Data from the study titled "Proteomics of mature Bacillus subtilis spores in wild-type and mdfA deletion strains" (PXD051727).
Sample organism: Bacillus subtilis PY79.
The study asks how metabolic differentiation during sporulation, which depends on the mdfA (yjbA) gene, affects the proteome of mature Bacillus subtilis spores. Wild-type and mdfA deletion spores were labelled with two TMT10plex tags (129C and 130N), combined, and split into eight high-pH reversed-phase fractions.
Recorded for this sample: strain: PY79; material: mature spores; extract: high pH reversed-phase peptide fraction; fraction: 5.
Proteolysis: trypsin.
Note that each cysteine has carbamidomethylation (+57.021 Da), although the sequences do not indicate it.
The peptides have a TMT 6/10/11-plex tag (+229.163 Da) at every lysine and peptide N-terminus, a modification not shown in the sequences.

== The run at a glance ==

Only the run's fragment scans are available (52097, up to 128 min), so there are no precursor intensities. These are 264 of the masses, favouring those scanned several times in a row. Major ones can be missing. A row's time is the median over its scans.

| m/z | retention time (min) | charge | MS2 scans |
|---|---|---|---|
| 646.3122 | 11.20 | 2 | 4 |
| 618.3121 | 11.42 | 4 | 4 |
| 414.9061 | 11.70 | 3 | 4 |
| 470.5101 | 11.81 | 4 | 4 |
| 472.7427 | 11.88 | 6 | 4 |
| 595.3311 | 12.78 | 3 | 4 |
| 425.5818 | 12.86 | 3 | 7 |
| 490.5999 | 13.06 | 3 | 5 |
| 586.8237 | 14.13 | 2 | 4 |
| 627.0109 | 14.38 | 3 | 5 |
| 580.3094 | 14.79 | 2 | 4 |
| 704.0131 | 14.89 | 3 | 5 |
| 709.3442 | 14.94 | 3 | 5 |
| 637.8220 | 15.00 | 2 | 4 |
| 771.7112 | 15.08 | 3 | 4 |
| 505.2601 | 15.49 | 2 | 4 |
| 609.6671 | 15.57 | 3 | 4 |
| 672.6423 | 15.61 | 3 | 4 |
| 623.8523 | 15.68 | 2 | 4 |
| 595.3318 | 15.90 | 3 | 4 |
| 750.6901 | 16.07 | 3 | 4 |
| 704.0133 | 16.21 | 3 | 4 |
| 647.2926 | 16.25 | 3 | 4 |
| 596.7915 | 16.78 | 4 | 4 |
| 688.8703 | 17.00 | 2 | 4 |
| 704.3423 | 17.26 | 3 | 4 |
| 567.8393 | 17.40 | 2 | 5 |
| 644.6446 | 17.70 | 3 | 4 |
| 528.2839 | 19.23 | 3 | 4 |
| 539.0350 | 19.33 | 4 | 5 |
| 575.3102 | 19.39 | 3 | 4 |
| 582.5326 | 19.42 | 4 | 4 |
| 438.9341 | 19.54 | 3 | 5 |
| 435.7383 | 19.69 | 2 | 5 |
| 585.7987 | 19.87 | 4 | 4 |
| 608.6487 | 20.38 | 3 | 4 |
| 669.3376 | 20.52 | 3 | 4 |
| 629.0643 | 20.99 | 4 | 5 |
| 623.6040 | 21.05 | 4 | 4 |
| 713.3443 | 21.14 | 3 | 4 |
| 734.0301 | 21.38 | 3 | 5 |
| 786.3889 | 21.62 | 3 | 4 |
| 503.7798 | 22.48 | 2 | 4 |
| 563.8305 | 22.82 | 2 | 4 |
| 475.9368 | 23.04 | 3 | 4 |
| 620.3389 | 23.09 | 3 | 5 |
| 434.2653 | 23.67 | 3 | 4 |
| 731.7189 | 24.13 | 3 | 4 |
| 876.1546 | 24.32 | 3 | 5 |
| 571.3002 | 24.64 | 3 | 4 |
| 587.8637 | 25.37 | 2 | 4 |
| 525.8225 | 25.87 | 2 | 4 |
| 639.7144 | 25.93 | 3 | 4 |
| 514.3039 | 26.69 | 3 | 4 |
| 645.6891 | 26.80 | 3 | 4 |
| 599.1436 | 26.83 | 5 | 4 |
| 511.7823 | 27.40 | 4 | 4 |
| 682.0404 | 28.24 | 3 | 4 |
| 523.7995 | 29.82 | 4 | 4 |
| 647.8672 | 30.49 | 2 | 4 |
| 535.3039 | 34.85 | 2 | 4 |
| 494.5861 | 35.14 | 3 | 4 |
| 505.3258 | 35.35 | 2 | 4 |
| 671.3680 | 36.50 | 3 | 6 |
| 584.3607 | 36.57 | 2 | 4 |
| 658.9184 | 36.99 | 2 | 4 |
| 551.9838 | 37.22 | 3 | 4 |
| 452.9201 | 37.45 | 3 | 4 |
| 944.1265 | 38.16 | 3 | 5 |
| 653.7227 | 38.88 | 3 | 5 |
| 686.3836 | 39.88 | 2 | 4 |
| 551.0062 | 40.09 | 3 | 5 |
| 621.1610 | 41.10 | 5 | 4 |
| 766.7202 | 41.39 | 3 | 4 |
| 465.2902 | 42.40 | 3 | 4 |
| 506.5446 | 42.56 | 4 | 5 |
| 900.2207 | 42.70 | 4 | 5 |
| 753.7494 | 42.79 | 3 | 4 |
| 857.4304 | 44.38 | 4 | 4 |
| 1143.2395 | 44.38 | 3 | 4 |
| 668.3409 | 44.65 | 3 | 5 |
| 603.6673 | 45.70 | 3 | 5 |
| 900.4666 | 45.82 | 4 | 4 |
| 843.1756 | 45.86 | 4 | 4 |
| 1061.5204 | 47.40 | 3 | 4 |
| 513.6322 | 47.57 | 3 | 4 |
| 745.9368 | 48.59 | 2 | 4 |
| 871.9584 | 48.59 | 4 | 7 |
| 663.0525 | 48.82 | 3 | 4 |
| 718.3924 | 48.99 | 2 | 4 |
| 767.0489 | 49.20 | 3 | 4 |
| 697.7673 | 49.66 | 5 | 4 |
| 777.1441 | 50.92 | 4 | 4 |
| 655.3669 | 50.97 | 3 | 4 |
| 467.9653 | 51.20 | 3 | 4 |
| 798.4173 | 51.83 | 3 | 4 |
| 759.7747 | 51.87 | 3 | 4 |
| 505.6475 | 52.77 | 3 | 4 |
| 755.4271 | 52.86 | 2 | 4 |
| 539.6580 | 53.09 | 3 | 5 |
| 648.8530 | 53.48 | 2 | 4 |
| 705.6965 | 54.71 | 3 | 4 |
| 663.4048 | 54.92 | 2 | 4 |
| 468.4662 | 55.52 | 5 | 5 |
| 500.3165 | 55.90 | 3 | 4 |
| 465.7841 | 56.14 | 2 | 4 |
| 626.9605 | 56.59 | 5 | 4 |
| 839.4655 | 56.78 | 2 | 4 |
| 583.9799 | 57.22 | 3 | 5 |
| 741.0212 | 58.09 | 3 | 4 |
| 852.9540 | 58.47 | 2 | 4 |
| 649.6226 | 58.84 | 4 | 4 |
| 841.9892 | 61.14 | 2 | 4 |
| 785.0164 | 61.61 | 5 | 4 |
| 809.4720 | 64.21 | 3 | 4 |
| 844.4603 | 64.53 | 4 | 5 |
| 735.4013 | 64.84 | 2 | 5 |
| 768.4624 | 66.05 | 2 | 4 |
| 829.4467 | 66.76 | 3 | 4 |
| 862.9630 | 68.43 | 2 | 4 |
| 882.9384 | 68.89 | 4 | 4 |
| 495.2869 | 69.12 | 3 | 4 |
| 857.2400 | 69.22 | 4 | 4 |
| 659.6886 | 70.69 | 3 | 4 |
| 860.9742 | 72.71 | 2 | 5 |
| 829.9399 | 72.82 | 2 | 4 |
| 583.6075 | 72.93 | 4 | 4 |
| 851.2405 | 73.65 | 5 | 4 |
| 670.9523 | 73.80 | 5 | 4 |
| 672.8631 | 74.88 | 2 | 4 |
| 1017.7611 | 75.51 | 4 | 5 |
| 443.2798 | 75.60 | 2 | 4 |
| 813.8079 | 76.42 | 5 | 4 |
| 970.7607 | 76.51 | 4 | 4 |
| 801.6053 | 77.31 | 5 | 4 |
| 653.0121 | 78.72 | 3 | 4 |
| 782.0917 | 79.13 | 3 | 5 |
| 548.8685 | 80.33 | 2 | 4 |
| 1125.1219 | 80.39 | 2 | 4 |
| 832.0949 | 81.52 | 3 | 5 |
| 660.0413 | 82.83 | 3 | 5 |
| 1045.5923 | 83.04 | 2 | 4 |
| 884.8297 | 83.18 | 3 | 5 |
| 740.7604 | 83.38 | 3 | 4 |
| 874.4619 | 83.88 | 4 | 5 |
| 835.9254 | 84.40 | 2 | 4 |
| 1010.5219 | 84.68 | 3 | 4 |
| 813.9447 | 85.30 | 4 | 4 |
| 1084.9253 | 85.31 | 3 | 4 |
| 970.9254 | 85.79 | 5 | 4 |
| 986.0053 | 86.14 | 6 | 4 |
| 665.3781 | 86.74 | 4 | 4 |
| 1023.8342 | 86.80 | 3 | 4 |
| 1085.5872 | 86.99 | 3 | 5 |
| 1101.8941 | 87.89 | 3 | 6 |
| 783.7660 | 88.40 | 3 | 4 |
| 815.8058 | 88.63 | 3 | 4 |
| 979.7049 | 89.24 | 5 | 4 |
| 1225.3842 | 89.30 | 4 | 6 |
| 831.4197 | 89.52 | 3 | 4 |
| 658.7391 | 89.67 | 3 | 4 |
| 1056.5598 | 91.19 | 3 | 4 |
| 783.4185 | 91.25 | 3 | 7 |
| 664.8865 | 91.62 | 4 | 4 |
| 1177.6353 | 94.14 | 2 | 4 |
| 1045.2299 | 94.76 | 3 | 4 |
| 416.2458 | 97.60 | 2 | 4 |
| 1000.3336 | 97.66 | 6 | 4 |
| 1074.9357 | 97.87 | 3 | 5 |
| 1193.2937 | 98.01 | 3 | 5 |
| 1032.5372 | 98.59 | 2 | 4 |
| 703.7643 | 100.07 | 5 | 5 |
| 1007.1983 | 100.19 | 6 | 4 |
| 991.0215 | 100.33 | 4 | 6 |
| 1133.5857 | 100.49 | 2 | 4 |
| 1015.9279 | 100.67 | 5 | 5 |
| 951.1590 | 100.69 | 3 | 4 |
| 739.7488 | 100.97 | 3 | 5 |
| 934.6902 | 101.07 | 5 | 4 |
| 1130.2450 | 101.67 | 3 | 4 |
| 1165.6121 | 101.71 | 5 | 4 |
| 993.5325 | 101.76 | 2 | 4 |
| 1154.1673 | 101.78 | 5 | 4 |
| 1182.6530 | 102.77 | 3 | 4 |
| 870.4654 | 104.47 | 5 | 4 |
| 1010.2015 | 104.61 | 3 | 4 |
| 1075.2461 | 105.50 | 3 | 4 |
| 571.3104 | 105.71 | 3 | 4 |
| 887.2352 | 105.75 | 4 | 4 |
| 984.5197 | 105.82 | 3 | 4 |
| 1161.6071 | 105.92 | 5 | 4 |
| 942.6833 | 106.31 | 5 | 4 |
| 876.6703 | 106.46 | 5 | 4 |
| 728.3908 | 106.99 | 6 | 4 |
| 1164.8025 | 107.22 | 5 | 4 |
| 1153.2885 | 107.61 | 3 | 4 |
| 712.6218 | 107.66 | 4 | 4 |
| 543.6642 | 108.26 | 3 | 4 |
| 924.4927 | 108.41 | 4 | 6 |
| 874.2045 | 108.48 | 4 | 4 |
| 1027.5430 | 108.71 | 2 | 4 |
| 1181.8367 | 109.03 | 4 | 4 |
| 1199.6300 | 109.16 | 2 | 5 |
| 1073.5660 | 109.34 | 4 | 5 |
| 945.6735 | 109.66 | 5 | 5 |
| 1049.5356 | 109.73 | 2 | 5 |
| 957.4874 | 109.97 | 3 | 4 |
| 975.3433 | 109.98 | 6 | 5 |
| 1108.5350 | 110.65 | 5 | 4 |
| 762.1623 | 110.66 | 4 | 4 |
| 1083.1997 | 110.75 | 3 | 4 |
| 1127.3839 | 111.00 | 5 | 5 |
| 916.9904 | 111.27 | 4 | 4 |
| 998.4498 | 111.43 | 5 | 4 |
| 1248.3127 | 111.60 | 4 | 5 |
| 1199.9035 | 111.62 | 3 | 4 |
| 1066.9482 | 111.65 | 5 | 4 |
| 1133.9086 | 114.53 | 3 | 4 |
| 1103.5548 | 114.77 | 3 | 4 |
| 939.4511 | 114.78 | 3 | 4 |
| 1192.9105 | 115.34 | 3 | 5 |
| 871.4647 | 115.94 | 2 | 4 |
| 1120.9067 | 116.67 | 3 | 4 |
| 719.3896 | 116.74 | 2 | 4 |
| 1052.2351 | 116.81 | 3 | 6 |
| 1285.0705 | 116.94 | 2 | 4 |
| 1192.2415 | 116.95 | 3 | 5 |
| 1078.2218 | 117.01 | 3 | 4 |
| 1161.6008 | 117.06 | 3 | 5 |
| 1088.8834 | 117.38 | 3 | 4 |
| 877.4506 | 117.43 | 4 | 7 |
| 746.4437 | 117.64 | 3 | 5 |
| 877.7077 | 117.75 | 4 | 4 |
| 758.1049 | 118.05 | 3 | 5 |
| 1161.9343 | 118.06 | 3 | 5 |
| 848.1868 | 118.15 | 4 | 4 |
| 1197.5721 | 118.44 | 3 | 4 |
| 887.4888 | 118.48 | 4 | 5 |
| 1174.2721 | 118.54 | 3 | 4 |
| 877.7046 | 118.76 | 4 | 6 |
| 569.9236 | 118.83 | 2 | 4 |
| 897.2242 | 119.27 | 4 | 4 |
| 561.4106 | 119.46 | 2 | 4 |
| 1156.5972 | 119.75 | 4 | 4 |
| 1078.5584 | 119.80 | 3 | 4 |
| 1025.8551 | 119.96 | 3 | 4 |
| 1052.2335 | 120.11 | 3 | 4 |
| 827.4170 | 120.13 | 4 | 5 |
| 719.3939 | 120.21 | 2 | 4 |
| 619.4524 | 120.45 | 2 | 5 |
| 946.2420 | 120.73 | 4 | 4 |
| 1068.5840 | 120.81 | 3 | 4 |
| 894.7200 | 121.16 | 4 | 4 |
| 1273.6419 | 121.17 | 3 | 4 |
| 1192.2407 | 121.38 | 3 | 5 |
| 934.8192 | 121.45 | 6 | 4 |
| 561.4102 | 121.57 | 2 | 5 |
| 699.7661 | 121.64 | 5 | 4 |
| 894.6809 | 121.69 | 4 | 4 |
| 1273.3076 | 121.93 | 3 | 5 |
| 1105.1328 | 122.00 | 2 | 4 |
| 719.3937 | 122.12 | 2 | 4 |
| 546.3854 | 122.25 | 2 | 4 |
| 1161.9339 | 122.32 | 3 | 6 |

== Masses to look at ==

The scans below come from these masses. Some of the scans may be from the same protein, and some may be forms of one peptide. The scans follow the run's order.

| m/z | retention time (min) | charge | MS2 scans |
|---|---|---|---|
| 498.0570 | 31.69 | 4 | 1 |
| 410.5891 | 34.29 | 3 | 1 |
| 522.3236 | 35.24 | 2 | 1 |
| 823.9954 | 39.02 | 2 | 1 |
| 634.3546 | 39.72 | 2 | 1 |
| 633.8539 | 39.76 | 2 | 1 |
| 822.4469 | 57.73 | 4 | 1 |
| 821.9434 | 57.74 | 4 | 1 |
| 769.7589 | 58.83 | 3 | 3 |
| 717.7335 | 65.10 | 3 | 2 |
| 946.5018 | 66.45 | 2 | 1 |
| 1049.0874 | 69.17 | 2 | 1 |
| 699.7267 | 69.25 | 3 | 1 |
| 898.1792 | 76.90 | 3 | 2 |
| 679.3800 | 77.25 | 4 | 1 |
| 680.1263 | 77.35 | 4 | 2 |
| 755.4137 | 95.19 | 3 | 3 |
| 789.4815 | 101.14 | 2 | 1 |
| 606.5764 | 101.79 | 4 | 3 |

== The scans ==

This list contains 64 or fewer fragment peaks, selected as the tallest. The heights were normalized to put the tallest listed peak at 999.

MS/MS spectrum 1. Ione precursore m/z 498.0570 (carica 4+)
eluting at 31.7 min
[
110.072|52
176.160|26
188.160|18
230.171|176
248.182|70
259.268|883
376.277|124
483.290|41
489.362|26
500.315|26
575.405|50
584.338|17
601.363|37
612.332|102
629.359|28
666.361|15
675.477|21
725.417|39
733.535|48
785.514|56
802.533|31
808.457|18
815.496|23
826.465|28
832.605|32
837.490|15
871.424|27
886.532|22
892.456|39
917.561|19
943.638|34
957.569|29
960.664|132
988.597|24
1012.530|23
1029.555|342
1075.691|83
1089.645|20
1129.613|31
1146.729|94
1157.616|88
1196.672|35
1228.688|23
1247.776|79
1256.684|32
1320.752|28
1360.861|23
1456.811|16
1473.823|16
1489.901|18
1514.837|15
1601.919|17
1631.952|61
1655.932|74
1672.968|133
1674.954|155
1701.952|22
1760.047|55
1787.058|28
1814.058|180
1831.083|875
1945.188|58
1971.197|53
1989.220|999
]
Plausible peptides: {"NRELTADQVKK": "firm, 99%"}
Peak identities:
- intact tag, 230.171
- y1, 376.277
- b2-NH3, 483.290
- b2, 500.315
- a3, 601.363
- b3-NH3, 612.332
- b3, 629.359
- b4-NH3, 725.417
- y2, 733.535
- b5-NH3, 826.465
- y3, 832.605
- y4-NH3, 943.638
- y4, 960.664
- b7-NH3, 1012.530
- b7, 1029.555
- y5, 1075.691
- a8, 1129.613
- y6, 1146.729
- b8, 1157.616
- a9, 1228.688
- y7, 1247.776
- b9, 1256.684
- y8, 1360.861
- y9, 1489.901
- prec, 1989.220

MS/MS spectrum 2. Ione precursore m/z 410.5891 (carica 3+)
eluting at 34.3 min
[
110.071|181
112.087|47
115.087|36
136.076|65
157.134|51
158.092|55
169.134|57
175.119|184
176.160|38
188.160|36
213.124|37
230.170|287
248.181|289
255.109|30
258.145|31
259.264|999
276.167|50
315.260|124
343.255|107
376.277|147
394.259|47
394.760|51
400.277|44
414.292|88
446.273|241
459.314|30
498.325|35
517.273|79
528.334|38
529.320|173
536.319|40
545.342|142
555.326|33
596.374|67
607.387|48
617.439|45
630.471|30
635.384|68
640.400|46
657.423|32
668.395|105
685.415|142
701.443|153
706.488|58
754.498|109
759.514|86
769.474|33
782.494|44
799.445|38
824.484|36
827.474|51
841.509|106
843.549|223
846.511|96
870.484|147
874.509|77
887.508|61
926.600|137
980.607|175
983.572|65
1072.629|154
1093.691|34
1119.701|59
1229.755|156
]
Plausible peptides: {"IADRVGITR": "firm, 99%"}
Peak identities:
- immonium R-NH3, 112.087
- y1-NH3, 158.092
- y1, 175.119
- intact tag, 230.170
- y2, 276.167
- a1, 315.260
- b1, 343.255
- b2, 414.292
- y4, 446.273
- b3, 529.320
- y5, 545.342
- a4, 657.423
- b4-NH3, 668.395
- b4, 685.415
- y6, 701.443
- y7-NH3, 799.445
- b6-NH3, 824.484
- b6, 841.509
- y8-NH3, 870.484
- y8, 887.508
- prec, 1229.755

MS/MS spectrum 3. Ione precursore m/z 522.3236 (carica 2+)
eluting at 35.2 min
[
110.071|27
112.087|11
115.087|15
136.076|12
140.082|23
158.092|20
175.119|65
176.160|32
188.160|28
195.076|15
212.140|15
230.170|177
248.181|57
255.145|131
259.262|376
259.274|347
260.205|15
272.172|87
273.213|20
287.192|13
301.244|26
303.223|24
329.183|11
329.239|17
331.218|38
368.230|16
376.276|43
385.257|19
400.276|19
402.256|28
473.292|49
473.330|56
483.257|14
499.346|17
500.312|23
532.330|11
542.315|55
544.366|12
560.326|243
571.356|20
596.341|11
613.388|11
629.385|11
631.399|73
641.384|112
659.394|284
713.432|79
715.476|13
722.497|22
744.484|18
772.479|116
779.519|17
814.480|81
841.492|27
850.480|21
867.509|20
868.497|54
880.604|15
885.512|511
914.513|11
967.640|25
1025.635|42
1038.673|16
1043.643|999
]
Plausible peptides: {"TAASVIPR": "firm, 99%"}
Peak identities:
- immonium R-NH3, 112.087
- y1-NH3, 158.092
- y1, 175.119
- intact tag, 230.170
- y2-NH3, 255.145
- y2, 272.172
- a1, 303.223
- internal-AASV, 329.183
- b1, 331.218
- y3-NH3, 368.230
- y3, 385.257
- b2, 402.256
- b3, 473.292
- a4, 532.330
- b4-H2O, 542.315
- b4, 560.326
- y5, 571.356
- a5, 631.399
- b5-H2O, 641.384
- b5, 659.394
- y7, 713.432
- a6, 744.484
- b6, 772.479
- prec, 1043.643

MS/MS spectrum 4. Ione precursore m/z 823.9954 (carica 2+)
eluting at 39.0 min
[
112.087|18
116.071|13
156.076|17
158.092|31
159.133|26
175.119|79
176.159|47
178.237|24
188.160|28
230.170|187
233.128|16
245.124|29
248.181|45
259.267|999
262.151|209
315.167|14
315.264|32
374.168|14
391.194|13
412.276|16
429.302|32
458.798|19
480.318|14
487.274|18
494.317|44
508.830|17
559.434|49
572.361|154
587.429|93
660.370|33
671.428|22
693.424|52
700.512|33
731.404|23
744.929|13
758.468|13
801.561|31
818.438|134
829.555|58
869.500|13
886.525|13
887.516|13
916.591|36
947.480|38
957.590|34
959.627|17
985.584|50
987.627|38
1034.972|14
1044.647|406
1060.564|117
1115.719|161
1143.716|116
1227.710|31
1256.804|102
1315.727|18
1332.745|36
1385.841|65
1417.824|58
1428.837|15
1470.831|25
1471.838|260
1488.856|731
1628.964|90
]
Plausible peptides: {"KLESAGVIESR": "firm, 99%"}
Peak identities:
- immonium R-NH3, 112.087
- y1-NH3, 158.092
- y1, 175.119
- intact tag, 230.170
- y2-NH3, 245.124
- y2, 262.151
- internal-SAGV, 315.167
- y3-NH3, 374.168
- y3, 391.194
- b5++, 494.317
- a1, 559.434
- b7++, 572.361
- b1, 587.429
- y6, 660.370
- b9++, 693.424
- b2, 700.512
- y7, 731.404
- a3, 801.561
- y8, 818.438
- b3, 829.555
- b4, 916.591
- y9, 947.480
- a5, 959.627
- b5, 987.627
- b6, 1044.647
- y10, 1060.564
- a7, 1115.719
- b7, 1143.716
- b8, 1256.804
- b9, 1385.841

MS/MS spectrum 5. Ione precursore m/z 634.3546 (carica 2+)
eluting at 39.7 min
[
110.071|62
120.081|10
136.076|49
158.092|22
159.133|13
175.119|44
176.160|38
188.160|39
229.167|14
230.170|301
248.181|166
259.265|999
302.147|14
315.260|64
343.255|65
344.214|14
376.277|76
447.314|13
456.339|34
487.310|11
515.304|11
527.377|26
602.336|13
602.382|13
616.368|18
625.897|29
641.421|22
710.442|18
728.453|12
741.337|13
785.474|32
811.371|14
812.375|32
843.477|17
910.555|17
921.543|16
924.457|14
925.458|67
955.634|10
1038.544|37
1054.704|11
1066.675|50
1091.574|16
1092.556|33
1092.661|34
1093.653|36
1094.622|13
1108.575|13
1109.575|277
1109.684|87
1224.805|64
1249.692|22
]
Plausible peptides: {"LLANSGYGSR via the M+1 peak": "good, 90%"}
Peak identities:
- immonium Y, 136.076
- y1-NH3, 158.092
- y1, 175.119
- intact tag, 230.170
- y3-NH3, 302.147
- a1, 315.260
- b1, 343.255
- b2, 456.339
- b3, 527.377
- b4, 641.421
- b5-H2O, 710.442
- b5, 728.453
- b6, 785.474
- y8, 811.371
- y8 13C, 812.375
- y9, 924.457
- y9 13C, 925.458

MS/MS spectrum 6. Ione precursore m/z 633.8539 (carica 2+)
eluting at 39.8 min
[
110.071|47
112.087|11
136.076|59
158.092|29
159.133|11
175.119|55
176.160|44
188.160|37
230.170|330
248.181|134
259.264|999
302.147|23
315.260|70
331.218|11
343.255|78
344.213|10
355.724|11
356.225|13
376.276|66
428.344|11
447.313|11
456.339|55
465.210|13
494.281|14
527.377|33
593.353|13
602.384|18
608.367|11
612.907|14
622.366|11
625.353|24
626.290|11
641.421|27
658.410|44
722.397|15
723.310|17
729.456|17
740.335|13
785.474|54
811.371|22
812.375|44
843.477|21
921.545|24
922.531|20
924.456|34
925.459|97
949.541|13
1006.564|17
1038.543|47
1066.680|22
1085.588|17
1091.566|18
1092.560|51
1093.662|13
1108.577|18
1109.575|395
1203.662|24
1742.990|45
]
Plausible peptides: {"LLANSGYGSR": "firm, 99%"}
Peak identities:
- immonium R-NH3, 112.087
- immonium Y, 136.076
- y1-NH3, 158.092
- y1, 175.119
- intact tag, 230.170
- y3-NH3, 302.147
- a1, 315.260
- b1, 343.255
- a2, 428.344
- b2, 456.339
- y4-NH3, 465.210
- b3, 527.377
- y6, 626.290
- b4, 641.421
- y7-NH3, 723.310
- y7, 740.335
- b6, 785.474
- y8, 811.371
- y9, 924.456

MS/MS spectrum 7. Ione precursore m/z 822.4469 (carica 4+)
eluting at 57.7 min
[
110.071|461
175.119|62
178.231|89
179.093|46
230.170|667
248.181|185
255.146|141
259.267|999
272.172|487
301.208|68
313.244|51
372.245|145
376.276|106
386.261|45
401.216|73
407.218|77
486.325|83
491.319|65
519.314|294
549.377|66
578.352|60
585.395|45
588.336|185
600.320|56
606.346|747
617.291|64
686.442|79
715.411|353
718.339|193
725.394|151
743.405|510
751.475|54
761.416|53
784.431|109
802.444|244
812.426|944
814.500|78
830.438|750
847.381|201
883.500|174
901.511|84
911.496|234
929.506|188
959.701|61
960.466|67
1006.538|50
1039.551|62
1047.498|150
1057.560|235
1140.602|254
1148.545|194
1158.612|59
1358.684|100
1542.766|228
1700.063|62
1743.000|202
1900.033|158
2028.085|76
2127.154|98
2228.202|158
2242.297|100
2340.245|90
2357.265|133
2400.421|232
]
Plausible peptides: {"AAFSHSVQTVQKPSPITSIETSEEPR via the M+2 peak": "firm, 99%"}
Peak identities:
- immonium H, 110.071
- y1, 175.119
- intact tag, 230.170
- y2-NH3, 255.146
- y2, 272.172
- b1, 301.208
- b2, 372.245
- y3, 401.216
- internal-QK, 486.325
- a3, 491.319
- b3, 519.314
- a4, 578.352
- internal-VQK, 585.395
- b4-H2O, 588.336
- b4, 606.346
- y5, 617.291
- internal-TVQK, 686.442
- a5, 715.411
- y6, 718.339
- b5-H2O, 725.394
- b5, 743.405
- a6, 802.444
- b6-H2O, 812.426
- b6, 830.438
- y7, 847.381
- a7, 901.511
- b7-H2O, 911.496
- b7, 929.506
- y8, 960.466
- b8-H2O, 1039.551
- y9, 1047.498
- b8, 1057.560
- b9-H2O, 1140.602
- y10, 1148.545
- b9, 1158.612
- y12, 1358.684
- y14, 1542.766
- b12, 1743.000
- y15, 1900.033
- y16, 2028.085
- y17, 2127.154
- y18, 2228.202

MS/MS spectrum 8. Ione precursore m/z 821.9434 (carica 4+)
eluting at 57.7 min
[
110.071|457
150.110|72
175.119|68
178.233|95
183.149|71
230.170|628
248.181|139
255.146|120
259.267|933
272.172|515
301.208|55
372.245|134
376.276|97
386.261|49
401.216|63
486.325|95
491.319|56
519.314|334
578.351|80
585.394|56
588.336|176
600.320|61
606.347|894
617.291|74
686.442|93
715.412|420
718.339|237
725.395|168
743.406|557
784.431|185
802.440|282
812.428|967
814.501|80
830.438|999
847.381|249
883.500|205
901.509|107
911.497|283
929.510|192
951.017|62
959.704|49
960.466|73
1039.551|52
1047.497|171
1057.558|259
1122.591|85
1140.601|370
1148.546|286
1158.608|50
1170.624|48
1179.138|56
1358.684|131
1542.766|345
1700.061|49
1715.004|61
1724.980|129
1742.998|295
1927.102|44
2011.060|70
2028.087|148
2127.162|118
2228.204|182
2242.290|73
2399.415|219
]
Plausible peptides: {"AAFSHSVQTVQKPSPITSIETSEEPR": "firm, 99%"}
Peak identities:
- immonium H, 110.071
- y1, 175.119
- intact tag, 230.170
- y2-NH3, 255.146
- y2, 272.172
- b1, 301.208
- b2, 372.245
- y3, 401.216
- internal-QK, 486.325
- a3, 491.319
- b3, 519.314
- a4, 578.351
- internal-VQK, 585.394
- b4-H2O, 588.336
- b4, 606.347
- y5, 617.291
- internal-TVQK, 686.442
- a5, 715.412
- y6, 718.339
- b5-H2O, 725.395
- b5, 743.406
- a6, 802.440
- b6-H2O, 812.428
- b6, 830.438
- y7, 847.381
- a7, 901.509
- b7-H2O, 911.497
- b7, 929.510
- y8, 960.466
- b8-H2O, 1039.551
- y9, 1047.497
- b8, 1057.558
- b9-H2O, 1140.601
- y10, 1148.546
- b9, 1158.608
- y12, 1358.684
- y14, 1542.766
- a12, 1715.004
- b12-H2O, 1724.980
- b12, 1742.998
- b14, 1927.102
- y16-NH3, 2011.060
- y16, 2028.087
- y17, 2127.162
- y18, 2228.204

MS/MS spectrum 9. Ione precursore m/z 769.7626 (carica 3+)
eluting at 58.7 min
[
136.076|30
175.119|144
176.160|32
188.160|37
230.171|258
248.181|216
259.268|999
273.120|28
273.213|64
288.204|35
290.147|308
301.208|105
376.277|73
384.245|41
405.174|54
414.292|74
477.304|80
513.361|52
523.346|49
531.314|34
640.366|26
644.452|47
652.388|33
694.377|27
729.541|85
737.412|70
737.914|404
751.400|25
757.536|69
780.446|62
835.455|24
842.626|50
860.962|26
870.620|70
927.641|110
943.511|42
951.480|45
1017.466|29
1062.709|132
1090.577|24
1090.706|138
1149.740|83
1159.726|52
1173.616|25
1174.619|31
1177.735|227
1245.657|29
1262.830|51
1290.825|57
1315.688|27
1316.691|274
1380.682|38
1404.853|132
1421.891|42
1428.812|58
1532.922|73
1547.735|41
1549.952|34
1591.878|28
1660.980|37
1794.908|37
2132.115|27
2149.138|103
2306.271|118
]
Plausible peptides: {"GKLLGYSINQQIEN(deam)DR": "firm, 99%"}
Peak identities:
- immonium Y, 136.076
- y1, 175.119
- intact tag, 230.171
- y2-NH3, 273.120
- y2, 290.147
- y3, 405.174
- b2, 644.452
- a3, 729.541
- b3, 757.536
- a4, 842.626
- b4, 870.620
- b5, 927.641
- y8, 1017.466
- a6, 1062.709
- b6, 1090.706
- a7, 1149.740
- b7-H2O, 1159.726
- b7, 1177.735
- a8, 1262.830
- b8, 1290.825
- b9, 1404.853
- b10, 1532.922
- b11, 1660.980

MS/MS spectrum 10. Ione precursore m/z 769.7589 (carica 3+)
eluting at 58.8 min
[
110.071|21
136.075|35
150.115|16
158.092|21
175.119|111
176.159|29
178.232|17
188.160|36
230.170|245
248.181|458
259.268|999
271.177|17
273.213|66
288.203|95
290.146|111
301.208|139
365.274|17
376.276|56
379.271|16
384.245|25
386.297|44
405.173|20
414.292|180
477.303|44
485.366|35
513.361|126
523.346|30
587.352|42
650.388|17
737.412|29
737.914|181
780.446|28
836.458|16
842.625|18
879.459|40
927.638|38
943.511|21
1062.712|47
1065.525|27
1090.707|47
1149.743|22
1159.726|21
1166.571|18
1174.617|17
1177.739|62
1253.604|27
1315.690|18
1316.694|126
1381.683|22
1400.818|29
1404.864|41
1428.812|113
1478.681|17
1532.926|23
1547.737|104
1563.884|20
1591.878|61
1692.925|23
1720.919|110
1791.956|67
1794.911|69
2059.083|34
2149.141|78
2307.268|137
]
Same precursor as scan 9 and at about the same time. Shared peaks include that scan's b5, b6, b7, b9, b10, y1, y2 and y3.
Plausible peptides: {"GKLLGYSINQQIEN(deam)DR": "good, 90%"}
Peak identities:
- immonium Y, 136.075
- y1-NH3, 158.092
- y1, 175.119
- intact tag, 230.170
- y2, 290.146
- b3++, 379.271
- y3, 405.173
- b5, 927.638
- a6, 1062.712
- b6, 1090.707
- a7, 1149.743
- b7-H2O, 1159.726
- b7, 1177.739
- b9, 1404.864
- b10, 1532.926
- prec, 2307.268

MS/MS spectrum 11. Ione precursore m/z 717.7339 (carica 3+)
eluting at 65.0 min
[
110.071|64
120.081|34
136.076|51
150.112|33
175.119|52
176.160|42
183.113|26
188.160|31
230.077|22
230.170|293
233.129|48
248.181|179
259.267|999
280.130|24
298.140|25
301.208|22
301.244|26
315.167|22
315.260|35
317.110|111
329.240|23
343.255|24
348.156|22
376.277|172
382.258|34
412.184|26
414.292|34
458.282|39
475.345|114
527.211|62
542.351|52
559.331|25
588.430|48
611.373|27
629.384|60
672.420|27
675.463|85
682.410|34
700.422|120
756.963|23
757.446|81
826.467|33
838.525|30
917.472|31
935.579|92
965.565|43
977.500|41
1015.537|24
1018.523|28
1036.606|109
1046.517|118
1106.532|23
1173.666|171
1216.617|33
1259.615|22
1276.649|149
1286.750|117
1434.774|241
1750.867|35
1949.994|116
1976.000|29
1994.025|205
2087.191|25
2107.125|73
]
Plausible peptides: {"AIQSAGCEVAPYSIVK": "firm, 99%"}
Peak identities:
- immonium Y, 136.076
- intact tag, 230.170
- b1, 301.208
- internal-PYS, 348.156
- y1, 376.277
- b2, 414.292
- y2, 475.345
- b3, 542.351
- y3, 588.430
- b4-H2O, 611.373
- b4, 629.384
- y4, 675.463
- b5-H2O, 682.410
- b5, 700.422
- b6, 757.446
- y5, 838.525
- b7, 917.472
- y6, 935.579
- a8, 1018.523
- b8, 1046.517
- b10, 1216.617

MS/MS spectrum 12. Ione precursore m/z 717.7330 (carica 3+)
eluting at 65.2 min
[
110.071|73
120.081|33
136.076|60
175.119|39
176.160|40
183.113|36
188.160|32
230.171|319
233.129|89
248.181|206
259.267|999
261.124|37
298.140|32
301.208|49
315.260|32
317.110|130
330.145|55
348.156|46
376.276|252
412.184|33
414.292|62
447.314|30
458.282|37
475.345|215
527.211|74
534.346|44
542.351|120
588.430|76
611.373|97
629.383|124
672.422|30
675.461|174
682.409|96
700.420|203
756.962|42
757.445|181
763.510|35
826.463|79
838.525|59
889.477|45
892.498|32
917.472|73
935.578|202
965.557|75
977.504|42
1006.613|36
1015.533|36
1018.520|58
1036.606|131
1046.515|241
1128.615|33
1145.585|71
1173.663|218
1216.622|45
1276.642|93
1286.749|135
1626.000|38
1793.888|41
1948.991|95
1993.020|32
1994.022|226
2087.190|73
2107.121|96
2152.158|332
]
Same precursor as scan 11 and at about the same time. The peaks in common include scan 11's b8, b10, y1, y2, y3, y4, y5 and y6.
Plausible peptides: {"AIQSAGCEVAPYSIVK": "firm, 99%"}
Peak identities:
- immonium Y, 136.076
- intact tag, 230.171
- b1, 301.208
- internal-PYS-H2O, 330.145
- internal-PYS, 348.156
- y1, 376.276
- b2, 414.292
- y2, 475.345
- b3, 542.351
- y3, 588.430
- b4-H2O, 611.373
- b4, 629.383
- a5, 672.422
- y4, 675.461
- b5-H2O, 682.409
- b5, 700.420
- b6, 757.445
- y5, 838.525
- a7, 889.477
- b7, 917.472
- y6, 935.578
- y7, 1006.613
- a8, 1018.520
- b8, 1046.515
- b9, 1145.585
- b10, 1216.622

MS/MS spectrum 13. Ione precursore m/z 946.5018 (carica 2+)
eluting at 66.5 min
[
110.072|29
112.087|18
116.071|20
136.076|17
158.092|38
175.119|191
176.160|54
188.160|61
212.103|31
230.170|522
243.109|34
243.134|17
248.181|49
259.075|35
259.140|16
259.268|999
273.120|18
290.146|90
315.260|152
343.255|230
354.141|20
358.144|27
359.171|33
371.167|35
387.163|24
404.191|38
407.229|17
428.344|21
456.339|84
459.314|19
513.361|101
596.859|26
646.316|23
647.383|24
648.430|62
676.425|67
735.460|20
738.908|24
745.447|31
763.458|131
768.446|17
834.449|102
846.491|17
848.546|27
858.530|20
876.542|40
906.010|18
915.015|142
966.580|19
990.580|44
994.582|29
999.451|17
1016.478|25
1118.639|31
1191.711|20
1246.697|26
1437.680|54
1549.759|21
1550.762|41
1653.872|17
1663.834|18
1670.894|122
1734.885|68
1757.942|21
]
Plausible peptides: {"LLGYSINQQIENDR": "good, 90%"}
Peak identities:
- immonium R-NH3, 112.087
- immonium Y, 136.076
- y1-NH3, 158.092
- y1, 175.119
- intact tag, 230.170
- y2-NH3, 273.120
- y2, 290.146
- a1, 315.260
- b1, 343.255
- internal-NQQ, 371.167
- y3-NH3, 387.163
- y3, 404.191
- a2, 428.344
- b2, 456.339
- b3, 513.361
- y5, 646.316
- a4, 648.430
- b4, 676.425
- a5, 735.460
- b5-H2O, 745.447
- b5, 763.458
- a6, 848.546
- b6-H2O, 858.530
- b6, 876.542
- b7, 990.580
- y8-NH3, 999.451
- y8, 1016.478
- b8, 1118.639
- b9, 1246.697
- y13, 1549.759

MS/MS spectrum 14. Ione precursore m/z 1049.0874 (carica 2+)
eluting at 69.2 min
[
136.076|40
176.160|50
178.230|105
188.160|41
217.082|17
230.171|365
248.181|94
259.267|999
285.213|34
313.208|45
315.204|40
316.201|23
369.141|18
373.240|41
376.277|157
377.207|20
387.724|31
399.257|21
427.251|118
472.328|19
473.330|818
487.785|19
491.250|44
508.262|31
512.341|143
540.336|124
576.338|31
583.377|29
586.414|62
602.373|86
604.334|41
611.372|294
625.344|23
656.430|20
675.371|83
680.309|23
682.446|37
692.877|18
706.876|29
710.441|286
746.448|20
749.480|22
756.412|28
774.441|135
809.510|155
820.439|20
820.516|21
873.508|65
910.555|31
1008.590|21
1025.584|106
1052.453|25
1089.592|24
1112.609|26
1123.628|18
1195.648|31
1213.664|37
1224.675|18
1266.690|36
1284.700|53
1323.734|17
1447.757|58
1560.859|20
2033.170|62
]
Plausible peptides: {"M(ox)NIAVVTDSTAYIPK": "firm, 99%"}
Peak identities:
- immonium Y, 136.076
- intact tag, 230.171
- y1, 376.277
- b1, 377.207
- b2-CH4SO, 427.251
- y2, 473.330
- b2, 491.250
- b3-CH4SO, 540.336
- a3, 576.338
- y3, 586.414
- b3, 604.334
- b4-CH4SO, 611.372
- b4, 675.371
- b5-CH4SO, 710.441
- a5, 746.448
- y4, 749.480
- b5, 774.441
- b6-CH4SO, 809.510
- y5, 820.516
- b6, 873.508
- b7-CH4SO, 910.555
- y7, 1008.590
- b8-CH4SO, 1025.584
- b8, 1089.592
- y8, 1123.628
- b10-CH4SO, 1213.664
- y9, 1224.675
- b11-CH4SO, 1284.700
- y10, 1323.734
- b13-CH4SO, 1560.859

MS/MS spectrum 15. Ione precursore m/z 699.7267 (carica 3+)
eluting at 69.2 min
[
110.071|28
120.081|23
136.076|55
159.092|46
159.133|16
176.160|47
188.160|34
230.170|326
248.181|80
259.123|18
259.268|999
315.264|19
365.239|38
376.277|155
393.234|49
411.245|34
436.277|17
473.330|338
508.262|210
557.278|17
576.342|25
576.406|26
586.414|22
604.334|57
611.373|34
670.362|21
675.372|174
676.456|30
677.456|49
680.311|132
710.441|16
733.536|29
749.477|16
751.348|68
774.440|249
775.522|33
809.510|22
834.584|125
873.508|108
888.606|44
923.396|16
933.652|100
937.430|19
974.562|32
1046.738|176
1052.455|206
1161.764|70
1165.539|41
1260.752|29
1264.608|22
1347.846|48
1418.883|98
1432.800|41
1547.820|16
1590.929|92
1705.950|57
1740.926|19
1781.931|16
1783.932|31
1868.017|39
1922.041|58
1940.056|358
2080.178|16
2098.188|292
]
Same neutral mass as scan 14, in a different charge state and at about the same time. Shared peaks include scan 14's b3, b4, b5, b6, y1, y2, y3 and y4.
Plausible peptides: {"M(ox)NIAVVTDSTAYIPK": "firm, 99%"}
Peak identities:
- immonium Y, 136.076
- intact tag, 230.170
- y1, 376.277
- y2, 473.330
- a3, 576.342
- y3, 586.414
- b3, 604.334
- b4-CH4SO, 611.373
- b4, 675.372
- b5-CH4SO, 710.441
- y4, 749.477
- b5, 774.440
- b6-CH4SO, 809.510
- b6, 873.508
- b7, 974.562
Likely co-fragmented peptide: YDGDAWDIVTKK, 3+, precursor 700.06. Ions: b2 508.262, b4 680.311, y2 733.536, b5 751.348, y3 834.584, y4 933.652, b6 937.430, y5 1046.738, b7 1052.455, y6 1161.764, b8 1165.539, b9 1264.608, y7 1347.846, y8 1418.883, y10 1590.929, y11 1705.950

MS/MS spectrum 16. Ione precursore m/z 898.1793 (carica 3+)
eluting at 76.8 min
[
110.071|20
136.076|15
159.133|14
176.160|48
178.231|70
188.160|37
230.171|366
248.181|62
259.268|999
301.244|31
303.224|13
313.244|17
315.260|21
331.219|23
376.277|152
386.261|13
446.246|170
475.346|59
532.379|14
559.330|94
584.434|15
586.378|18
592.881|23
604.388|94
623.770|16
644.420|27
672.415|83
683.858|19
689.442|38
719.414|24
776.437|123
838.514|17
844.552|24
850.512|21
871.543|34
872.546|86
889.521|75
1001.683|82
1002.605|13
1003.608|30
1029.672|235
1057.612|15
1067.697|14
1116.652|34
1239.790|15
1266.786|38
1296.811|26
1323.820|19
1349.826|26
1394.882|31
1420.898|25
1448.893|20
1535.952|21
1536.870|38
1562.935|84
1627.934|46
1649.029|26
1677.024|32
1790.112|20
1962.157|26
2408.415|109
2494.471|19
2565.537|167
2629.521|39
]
Plausible peptides: {"TDLLKPGM(ox)M(ox)VNLLGDEVK": "firm, 99%"}
Peak identities:
- intact tag, 230.171
- a1, 303.224
- b1, 331.219
- y1, 376.277
- b2, 446.246
- y2, 475.346
- b3, 559.330
- internal-LLK, 584.434
- y3-H2O, 586.378
- y3, 604.388
- a4, 644.420
- b4, 672.415
- y4, 719.414
- y5, 776.437
- y6, 889.521
- a5, 1001.683
- y7, 1002.605
- b5, 1029.672
- y8, 1116.652
- b8-CH4SO, 1266.786

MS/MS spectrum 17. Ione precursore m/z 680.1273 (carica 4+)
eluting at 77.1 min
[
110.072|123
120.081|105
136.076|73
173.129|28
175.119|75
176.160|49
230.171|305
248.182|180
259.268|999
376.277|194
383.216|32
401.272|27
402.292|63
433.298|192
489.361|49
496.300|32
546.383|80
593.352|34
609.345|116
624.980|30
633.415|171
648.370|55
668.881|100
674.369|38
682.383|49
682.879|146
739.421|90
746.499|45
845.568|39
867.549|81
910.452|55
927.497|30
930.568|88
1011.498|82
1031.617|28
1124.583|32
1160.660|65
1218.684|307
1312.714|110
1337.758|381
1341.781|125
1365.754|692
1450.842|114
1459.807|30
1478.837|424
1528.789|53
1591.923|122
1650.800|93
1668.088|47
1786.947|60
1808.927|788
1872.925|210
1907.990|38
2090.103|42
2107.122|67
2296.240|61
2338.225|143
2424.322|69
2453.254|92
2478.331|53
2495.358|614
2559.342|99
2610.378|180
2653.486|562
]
Plausible peptides: {"LDKDTEGFLLLTNDGQLAHR via the M+3 peak": "good, 90%"}
Peak identities:
- immonium H, 110.072
- immonium F, 120.081
- y1, 175.119
- intact tag, 230.171
- y3, 383.216
- y4, 496.300
- b7++, 609.345
- b8-NH3++, 674.369
- b8++, 682.879
- b9++, 739.421
- y8, 910.452
- b4, 930.568
- y9, 1011.498
- b5, 1031.617
- y10, 1124.583
- b6, 1160.660

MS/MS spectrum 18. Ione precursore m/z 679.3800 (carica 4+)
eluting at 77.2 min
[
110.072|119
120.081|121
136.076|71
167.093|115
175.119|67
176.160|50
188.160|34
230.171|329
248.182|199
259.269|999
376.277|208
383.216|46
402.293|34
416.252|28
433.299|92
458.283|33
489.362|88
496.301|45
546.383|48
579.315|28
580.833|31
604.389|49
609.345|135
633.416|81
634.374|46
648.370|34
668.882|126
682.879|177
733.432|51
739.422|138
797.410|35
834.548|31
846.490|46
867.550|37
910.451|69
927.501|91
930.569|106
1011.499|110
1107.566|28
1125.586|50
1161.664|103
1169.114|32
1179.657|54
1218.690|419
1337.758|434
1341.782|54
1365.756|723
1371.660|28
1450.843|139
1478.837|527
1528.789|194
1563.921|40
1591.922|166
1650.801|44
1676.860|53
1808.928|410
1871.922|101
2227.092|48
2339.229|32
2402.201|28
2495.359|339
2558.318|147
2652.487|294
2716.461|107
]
Plausible peptides: {"LDKDTEGFLLLTNDGQLAHR": "good, 90%"}
Peak identities:
- immonium H, 110.072
- immonium F, 120.081
- y1, 175.119
- intact tag, 230.171
- y3, 383.216
- b2, 458.283
- y4, 496.301
- b6++, 580.833
- b7++, 609.345
- b8++, 682.879
- b9++, 739.422
- y8, 910.451
- b4, 930.569
- y9, 1011.499
- y10-NH3, 1107.566

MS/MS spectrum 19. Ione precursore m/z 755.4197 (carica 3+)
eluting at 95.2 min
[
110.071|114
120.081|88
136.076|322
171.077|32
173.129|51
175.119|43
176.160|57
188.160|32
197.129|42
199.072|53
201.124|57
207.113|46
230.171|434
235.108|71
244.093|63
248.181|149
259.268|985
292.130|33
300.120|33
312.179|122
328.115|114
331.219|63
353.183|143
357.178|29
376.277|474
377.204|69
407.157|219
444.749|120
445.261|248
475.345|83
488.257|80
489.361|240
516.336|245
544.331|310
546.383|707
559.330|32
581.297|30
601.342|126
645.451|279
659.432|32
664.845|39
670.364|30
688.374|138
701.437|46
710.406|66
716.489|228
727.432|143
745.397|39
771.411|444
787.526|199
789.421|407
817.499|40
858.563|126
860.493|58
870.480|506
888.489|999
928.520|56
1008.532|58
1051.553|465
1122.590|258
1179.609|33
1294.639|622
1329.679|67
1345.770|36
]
Plausible peptides: none found
Some peaks fit a peptide that may have been co-isolated: EEISTVYAGDIAAAVGLK, 3+, precursor 755.76. Ions: y1 376.277, b2 488.257, y2 489.361, y3 546.383, b3 601.342, y4 645.451, b4 688.374, y5 716.489, y6 787.526, b5 789.421, y7 858.563, b6 888.489, b7 1051.553, b8 1122.590, b9 1179.609, b10 1294.639

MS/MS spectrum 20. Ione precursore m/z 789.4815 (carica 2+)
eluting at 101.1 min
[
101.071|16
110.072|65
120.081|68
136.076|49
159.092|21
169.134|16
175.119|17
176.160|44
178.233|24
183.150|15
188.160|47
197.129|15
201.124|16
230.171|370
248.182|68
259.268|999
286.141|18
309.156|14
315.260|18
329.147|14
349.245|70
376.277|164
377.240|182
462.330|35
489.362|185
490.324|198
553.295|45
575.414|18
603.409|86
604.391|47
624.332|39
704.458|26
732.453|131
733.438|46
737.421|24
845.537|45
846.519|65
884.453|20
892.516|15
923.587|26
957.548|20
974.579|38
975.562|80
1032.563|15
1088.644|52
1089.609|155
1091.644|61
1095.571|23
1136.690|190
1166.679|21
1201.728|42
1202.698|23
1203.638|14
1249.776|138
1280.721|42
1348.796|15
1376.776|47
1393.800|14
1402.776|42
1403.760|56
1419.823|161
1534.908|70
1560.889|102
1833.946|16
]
Plausible peptides: {"FLIELEN(deam)LK": "firm, 99%"}
Peak identities:
- immonium F, 120.081
- intact tag, 230.171
- a1, 349.245
- y1, 376.277
- b1, 377.240
- a2, 462.330
- y2, 489.362
- b2, 490.324
- a3, 575.414
- b3, 603.409
- y3, 604.391
- a4, 704.458
- b4, 732.453
- y4, 733.438
- b5, 845.537
- y5, 846.519
- y6-H2O, 957.548
- b6, 974.579
- y6, 975.562
- y7, 1088.644
- b7, 1089.609
- y8, 1201.728
- b8, 1202.698

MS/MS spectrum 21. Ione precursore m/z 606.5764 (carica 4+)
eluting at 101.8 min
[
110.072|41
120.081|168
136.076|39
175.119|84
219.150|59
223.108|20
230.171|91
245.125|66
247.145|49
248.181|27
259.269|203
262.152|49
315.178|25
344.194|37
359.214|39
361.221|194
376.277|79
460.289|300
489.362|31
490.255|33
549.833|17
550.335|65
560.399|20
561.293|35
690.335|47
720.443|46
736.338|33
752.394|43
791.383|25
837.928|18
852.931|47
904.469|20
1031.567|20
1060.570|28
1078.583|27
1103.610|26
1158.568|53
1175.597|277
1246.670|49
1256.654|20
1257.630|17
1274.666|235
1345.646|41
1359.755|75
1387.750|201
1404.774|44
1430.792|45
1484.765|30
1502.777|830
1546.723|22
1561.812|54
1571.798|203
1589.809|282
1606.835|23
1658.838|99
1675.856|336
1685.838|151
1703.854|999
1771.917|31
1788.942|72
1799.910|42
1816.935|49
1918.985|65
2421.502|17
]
Plausible peptides: {"EMAETLRDVIDSNIFVVSR": "firm, 99%"}
Peak identities:
- immonium F, 120.081
- y1, 175.119
- internal-FV-CO, 219.150
- intact tag, 230.171
- y2-NH3, 245.125
- internal-FV, 247.145
- y2, 262.152
- y3-NH3, 344.194
- b1, 359.214
- y3, 361.221
- y4, 460.289
- b2, 490.255
- b3, 561.293
- b4, 690.335
- y6, 720.443
- b5, 791.383
- b6, 904.469
- b7, 1060.570
- b8-NH3, 1158.568
- b8, 1175.597
- a9, 1246.670
- b9-H2O, 1256.654
- b9-NH3, 1257.630
- b9, 1274.666
- a10, 1359.755
- b10, 1387.750
- b11-H2O, 1484.765
- b11, 1502.777
- a12, 1561.812
- b12-H2O, 1571.798
- b12, 1589.809
- a13, 1675.856
- b13-H2O, 1685.838
- b13, 1703.854
- a14, 1788.942
- b14-NH3, 1799.910
- b14, 1816.935

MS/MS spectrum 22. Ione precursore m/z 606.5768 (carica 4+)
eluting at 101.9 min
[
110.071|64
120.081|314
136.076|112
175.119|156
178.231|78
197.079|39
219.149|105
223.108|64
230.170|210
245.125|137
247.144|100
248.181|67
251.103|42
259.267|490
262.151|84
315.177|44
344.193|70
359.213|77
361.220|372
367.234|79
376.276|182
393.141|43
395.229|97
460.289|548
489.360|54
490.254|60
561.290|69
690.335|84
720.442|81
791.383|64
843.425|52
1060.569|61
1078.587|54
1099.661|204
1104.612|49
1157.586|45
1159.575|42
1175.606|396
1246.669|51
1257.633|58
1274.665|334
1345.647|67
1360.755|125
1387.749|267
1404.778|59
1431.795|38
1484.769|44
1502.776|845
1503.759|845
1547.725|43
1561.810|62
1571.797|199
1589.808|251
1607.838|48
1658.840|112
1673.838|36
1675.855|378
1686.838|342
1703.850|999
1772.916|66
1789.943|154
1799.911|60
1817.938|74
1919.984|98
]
The same precursor as scan 21 and at about the same time. Recurring here: scan 21's b11, b12, b13, y1, y2, y3, y4 and y6.
Plausible peptides: {"EMAETLRDVIDSNIFVVSR": "firm, 99%"}
Peak identities:
- immonium F, 120.081
- y1, 175.119
- internal-FV-CO, 219.149
- intact tag, 230.170
- y2-NH3, 245.125
- internal-FV, 247.144
- y2, 262.151
- y3-NH3, 344.193
- b1, 359.213
- y3, 361.220
- y4, 460.289
- b2, 490.254
- b3, 561.290
- b4, 690.335
- y6, 720.442
- b5, 791.383
- b13-H2O++, 843.425
- b7, 1060.569
- b8-H2O, 1157.586
- b8, 1175.606
- a9, 1246.669
- b9-NH3, 1257.633
- b9, 1274.665
- b10, 1387.749
- b11-H2O, 1484.769
- b11, 1502.776
- a12, 1561.810
- b12-H2O, 1571.797
- b12, 1589.808
- a13, 1675.855
- b13-NH3, 1686.838
- b13, 1703.850
- b14-NH3, 1799.911

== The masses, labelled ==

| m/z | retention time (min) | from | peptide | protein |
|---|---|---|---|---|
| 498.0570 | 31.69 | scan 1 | NRELTADQVKK | yutC |
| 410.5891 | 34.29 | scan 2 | IADRVGITR | codY |
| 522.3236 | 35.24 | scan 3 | TAASVIPR | yutC |
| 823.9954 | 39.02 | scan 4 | KLESAGVIESR | codY |
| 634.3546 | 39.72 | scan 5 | LLANSGYGSR via the M+1 peak | ytzG |
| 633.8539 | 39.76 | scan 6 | LLANSGYGSR | ytzG |
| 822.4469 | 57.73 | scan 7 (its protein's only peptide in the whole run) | AAFSHSVQTVQKPSPITSIETSEEPR via the M+2 peak | radA (rests on one peptide) |
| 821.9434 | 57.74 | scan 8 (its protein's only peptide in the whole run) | AAFSHSVQTVQKPSPITSIETSEEPR | radA (rests on one peptide) |
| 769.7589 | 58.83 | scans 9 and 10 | GKLLGYSINQQIEN(deam)DR | codY |
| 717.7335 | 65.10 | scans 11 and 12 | AIQSAGCEVAPYSIVK | purK |
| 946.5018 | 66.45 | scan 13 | LLGYSINQQIENDR | codY |
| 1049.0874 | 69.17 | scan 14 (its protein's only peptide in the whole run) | M(ox)NIAVVTDSTAYIPK | degV (rests on one peptide) |
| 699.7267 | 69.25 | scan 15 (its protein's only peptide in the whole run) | M(ox)NIAVVTDSTAYIPK | degV (rests on one peptide) |
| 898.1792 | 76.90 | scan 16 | TDLLKPGM(ox)M(ox)VNLLGDEVK | purK |
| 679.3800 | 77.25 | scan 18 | LDKDTEGFLLLTNDGQLAHR | ytzG |
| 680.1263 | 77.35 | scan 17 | LDKDTEGFLLLTNDGQLAHR via the M+3 peak | ytzG |
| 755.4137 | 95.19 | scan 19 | unlabelled | - |
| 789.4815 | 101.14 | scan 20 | FLIELEN(deam)LK | codY |
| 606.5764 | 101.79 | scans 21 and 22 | EMAETLRDVIDSNIFVVSR | codY |

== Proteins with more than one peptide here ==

- Scans 1 and 3: 2 peptides of Uncharacterized lipoprotein YutC (yutC, O32128). These scans cover residues 119-137 of its 210 residues.
- Scans 2, 4, 9, 10, 13, 20, 21 and 22: 6 peptides of Global transcriptional regulator CodY (codY, P39779). These scans cover residues 26-44, 46-61, 206-214, 223-233 and 249-257 of its 259 residues.
- Scans 5, 6, 17 and 18: 2 peptides of Uncharacterized RNA pseudouridine synthase YtzG (ytzG, O32068). These scans cover residues 6-15 and 102-121 of its 239 residues.
- Scans 11, 12 and 16: 2 peptides of N5-carboxyaminoimidazole ribonucleotide synthase (purK, P12045). These scans cover residues 114-129 and 305-322 of its 380 residues.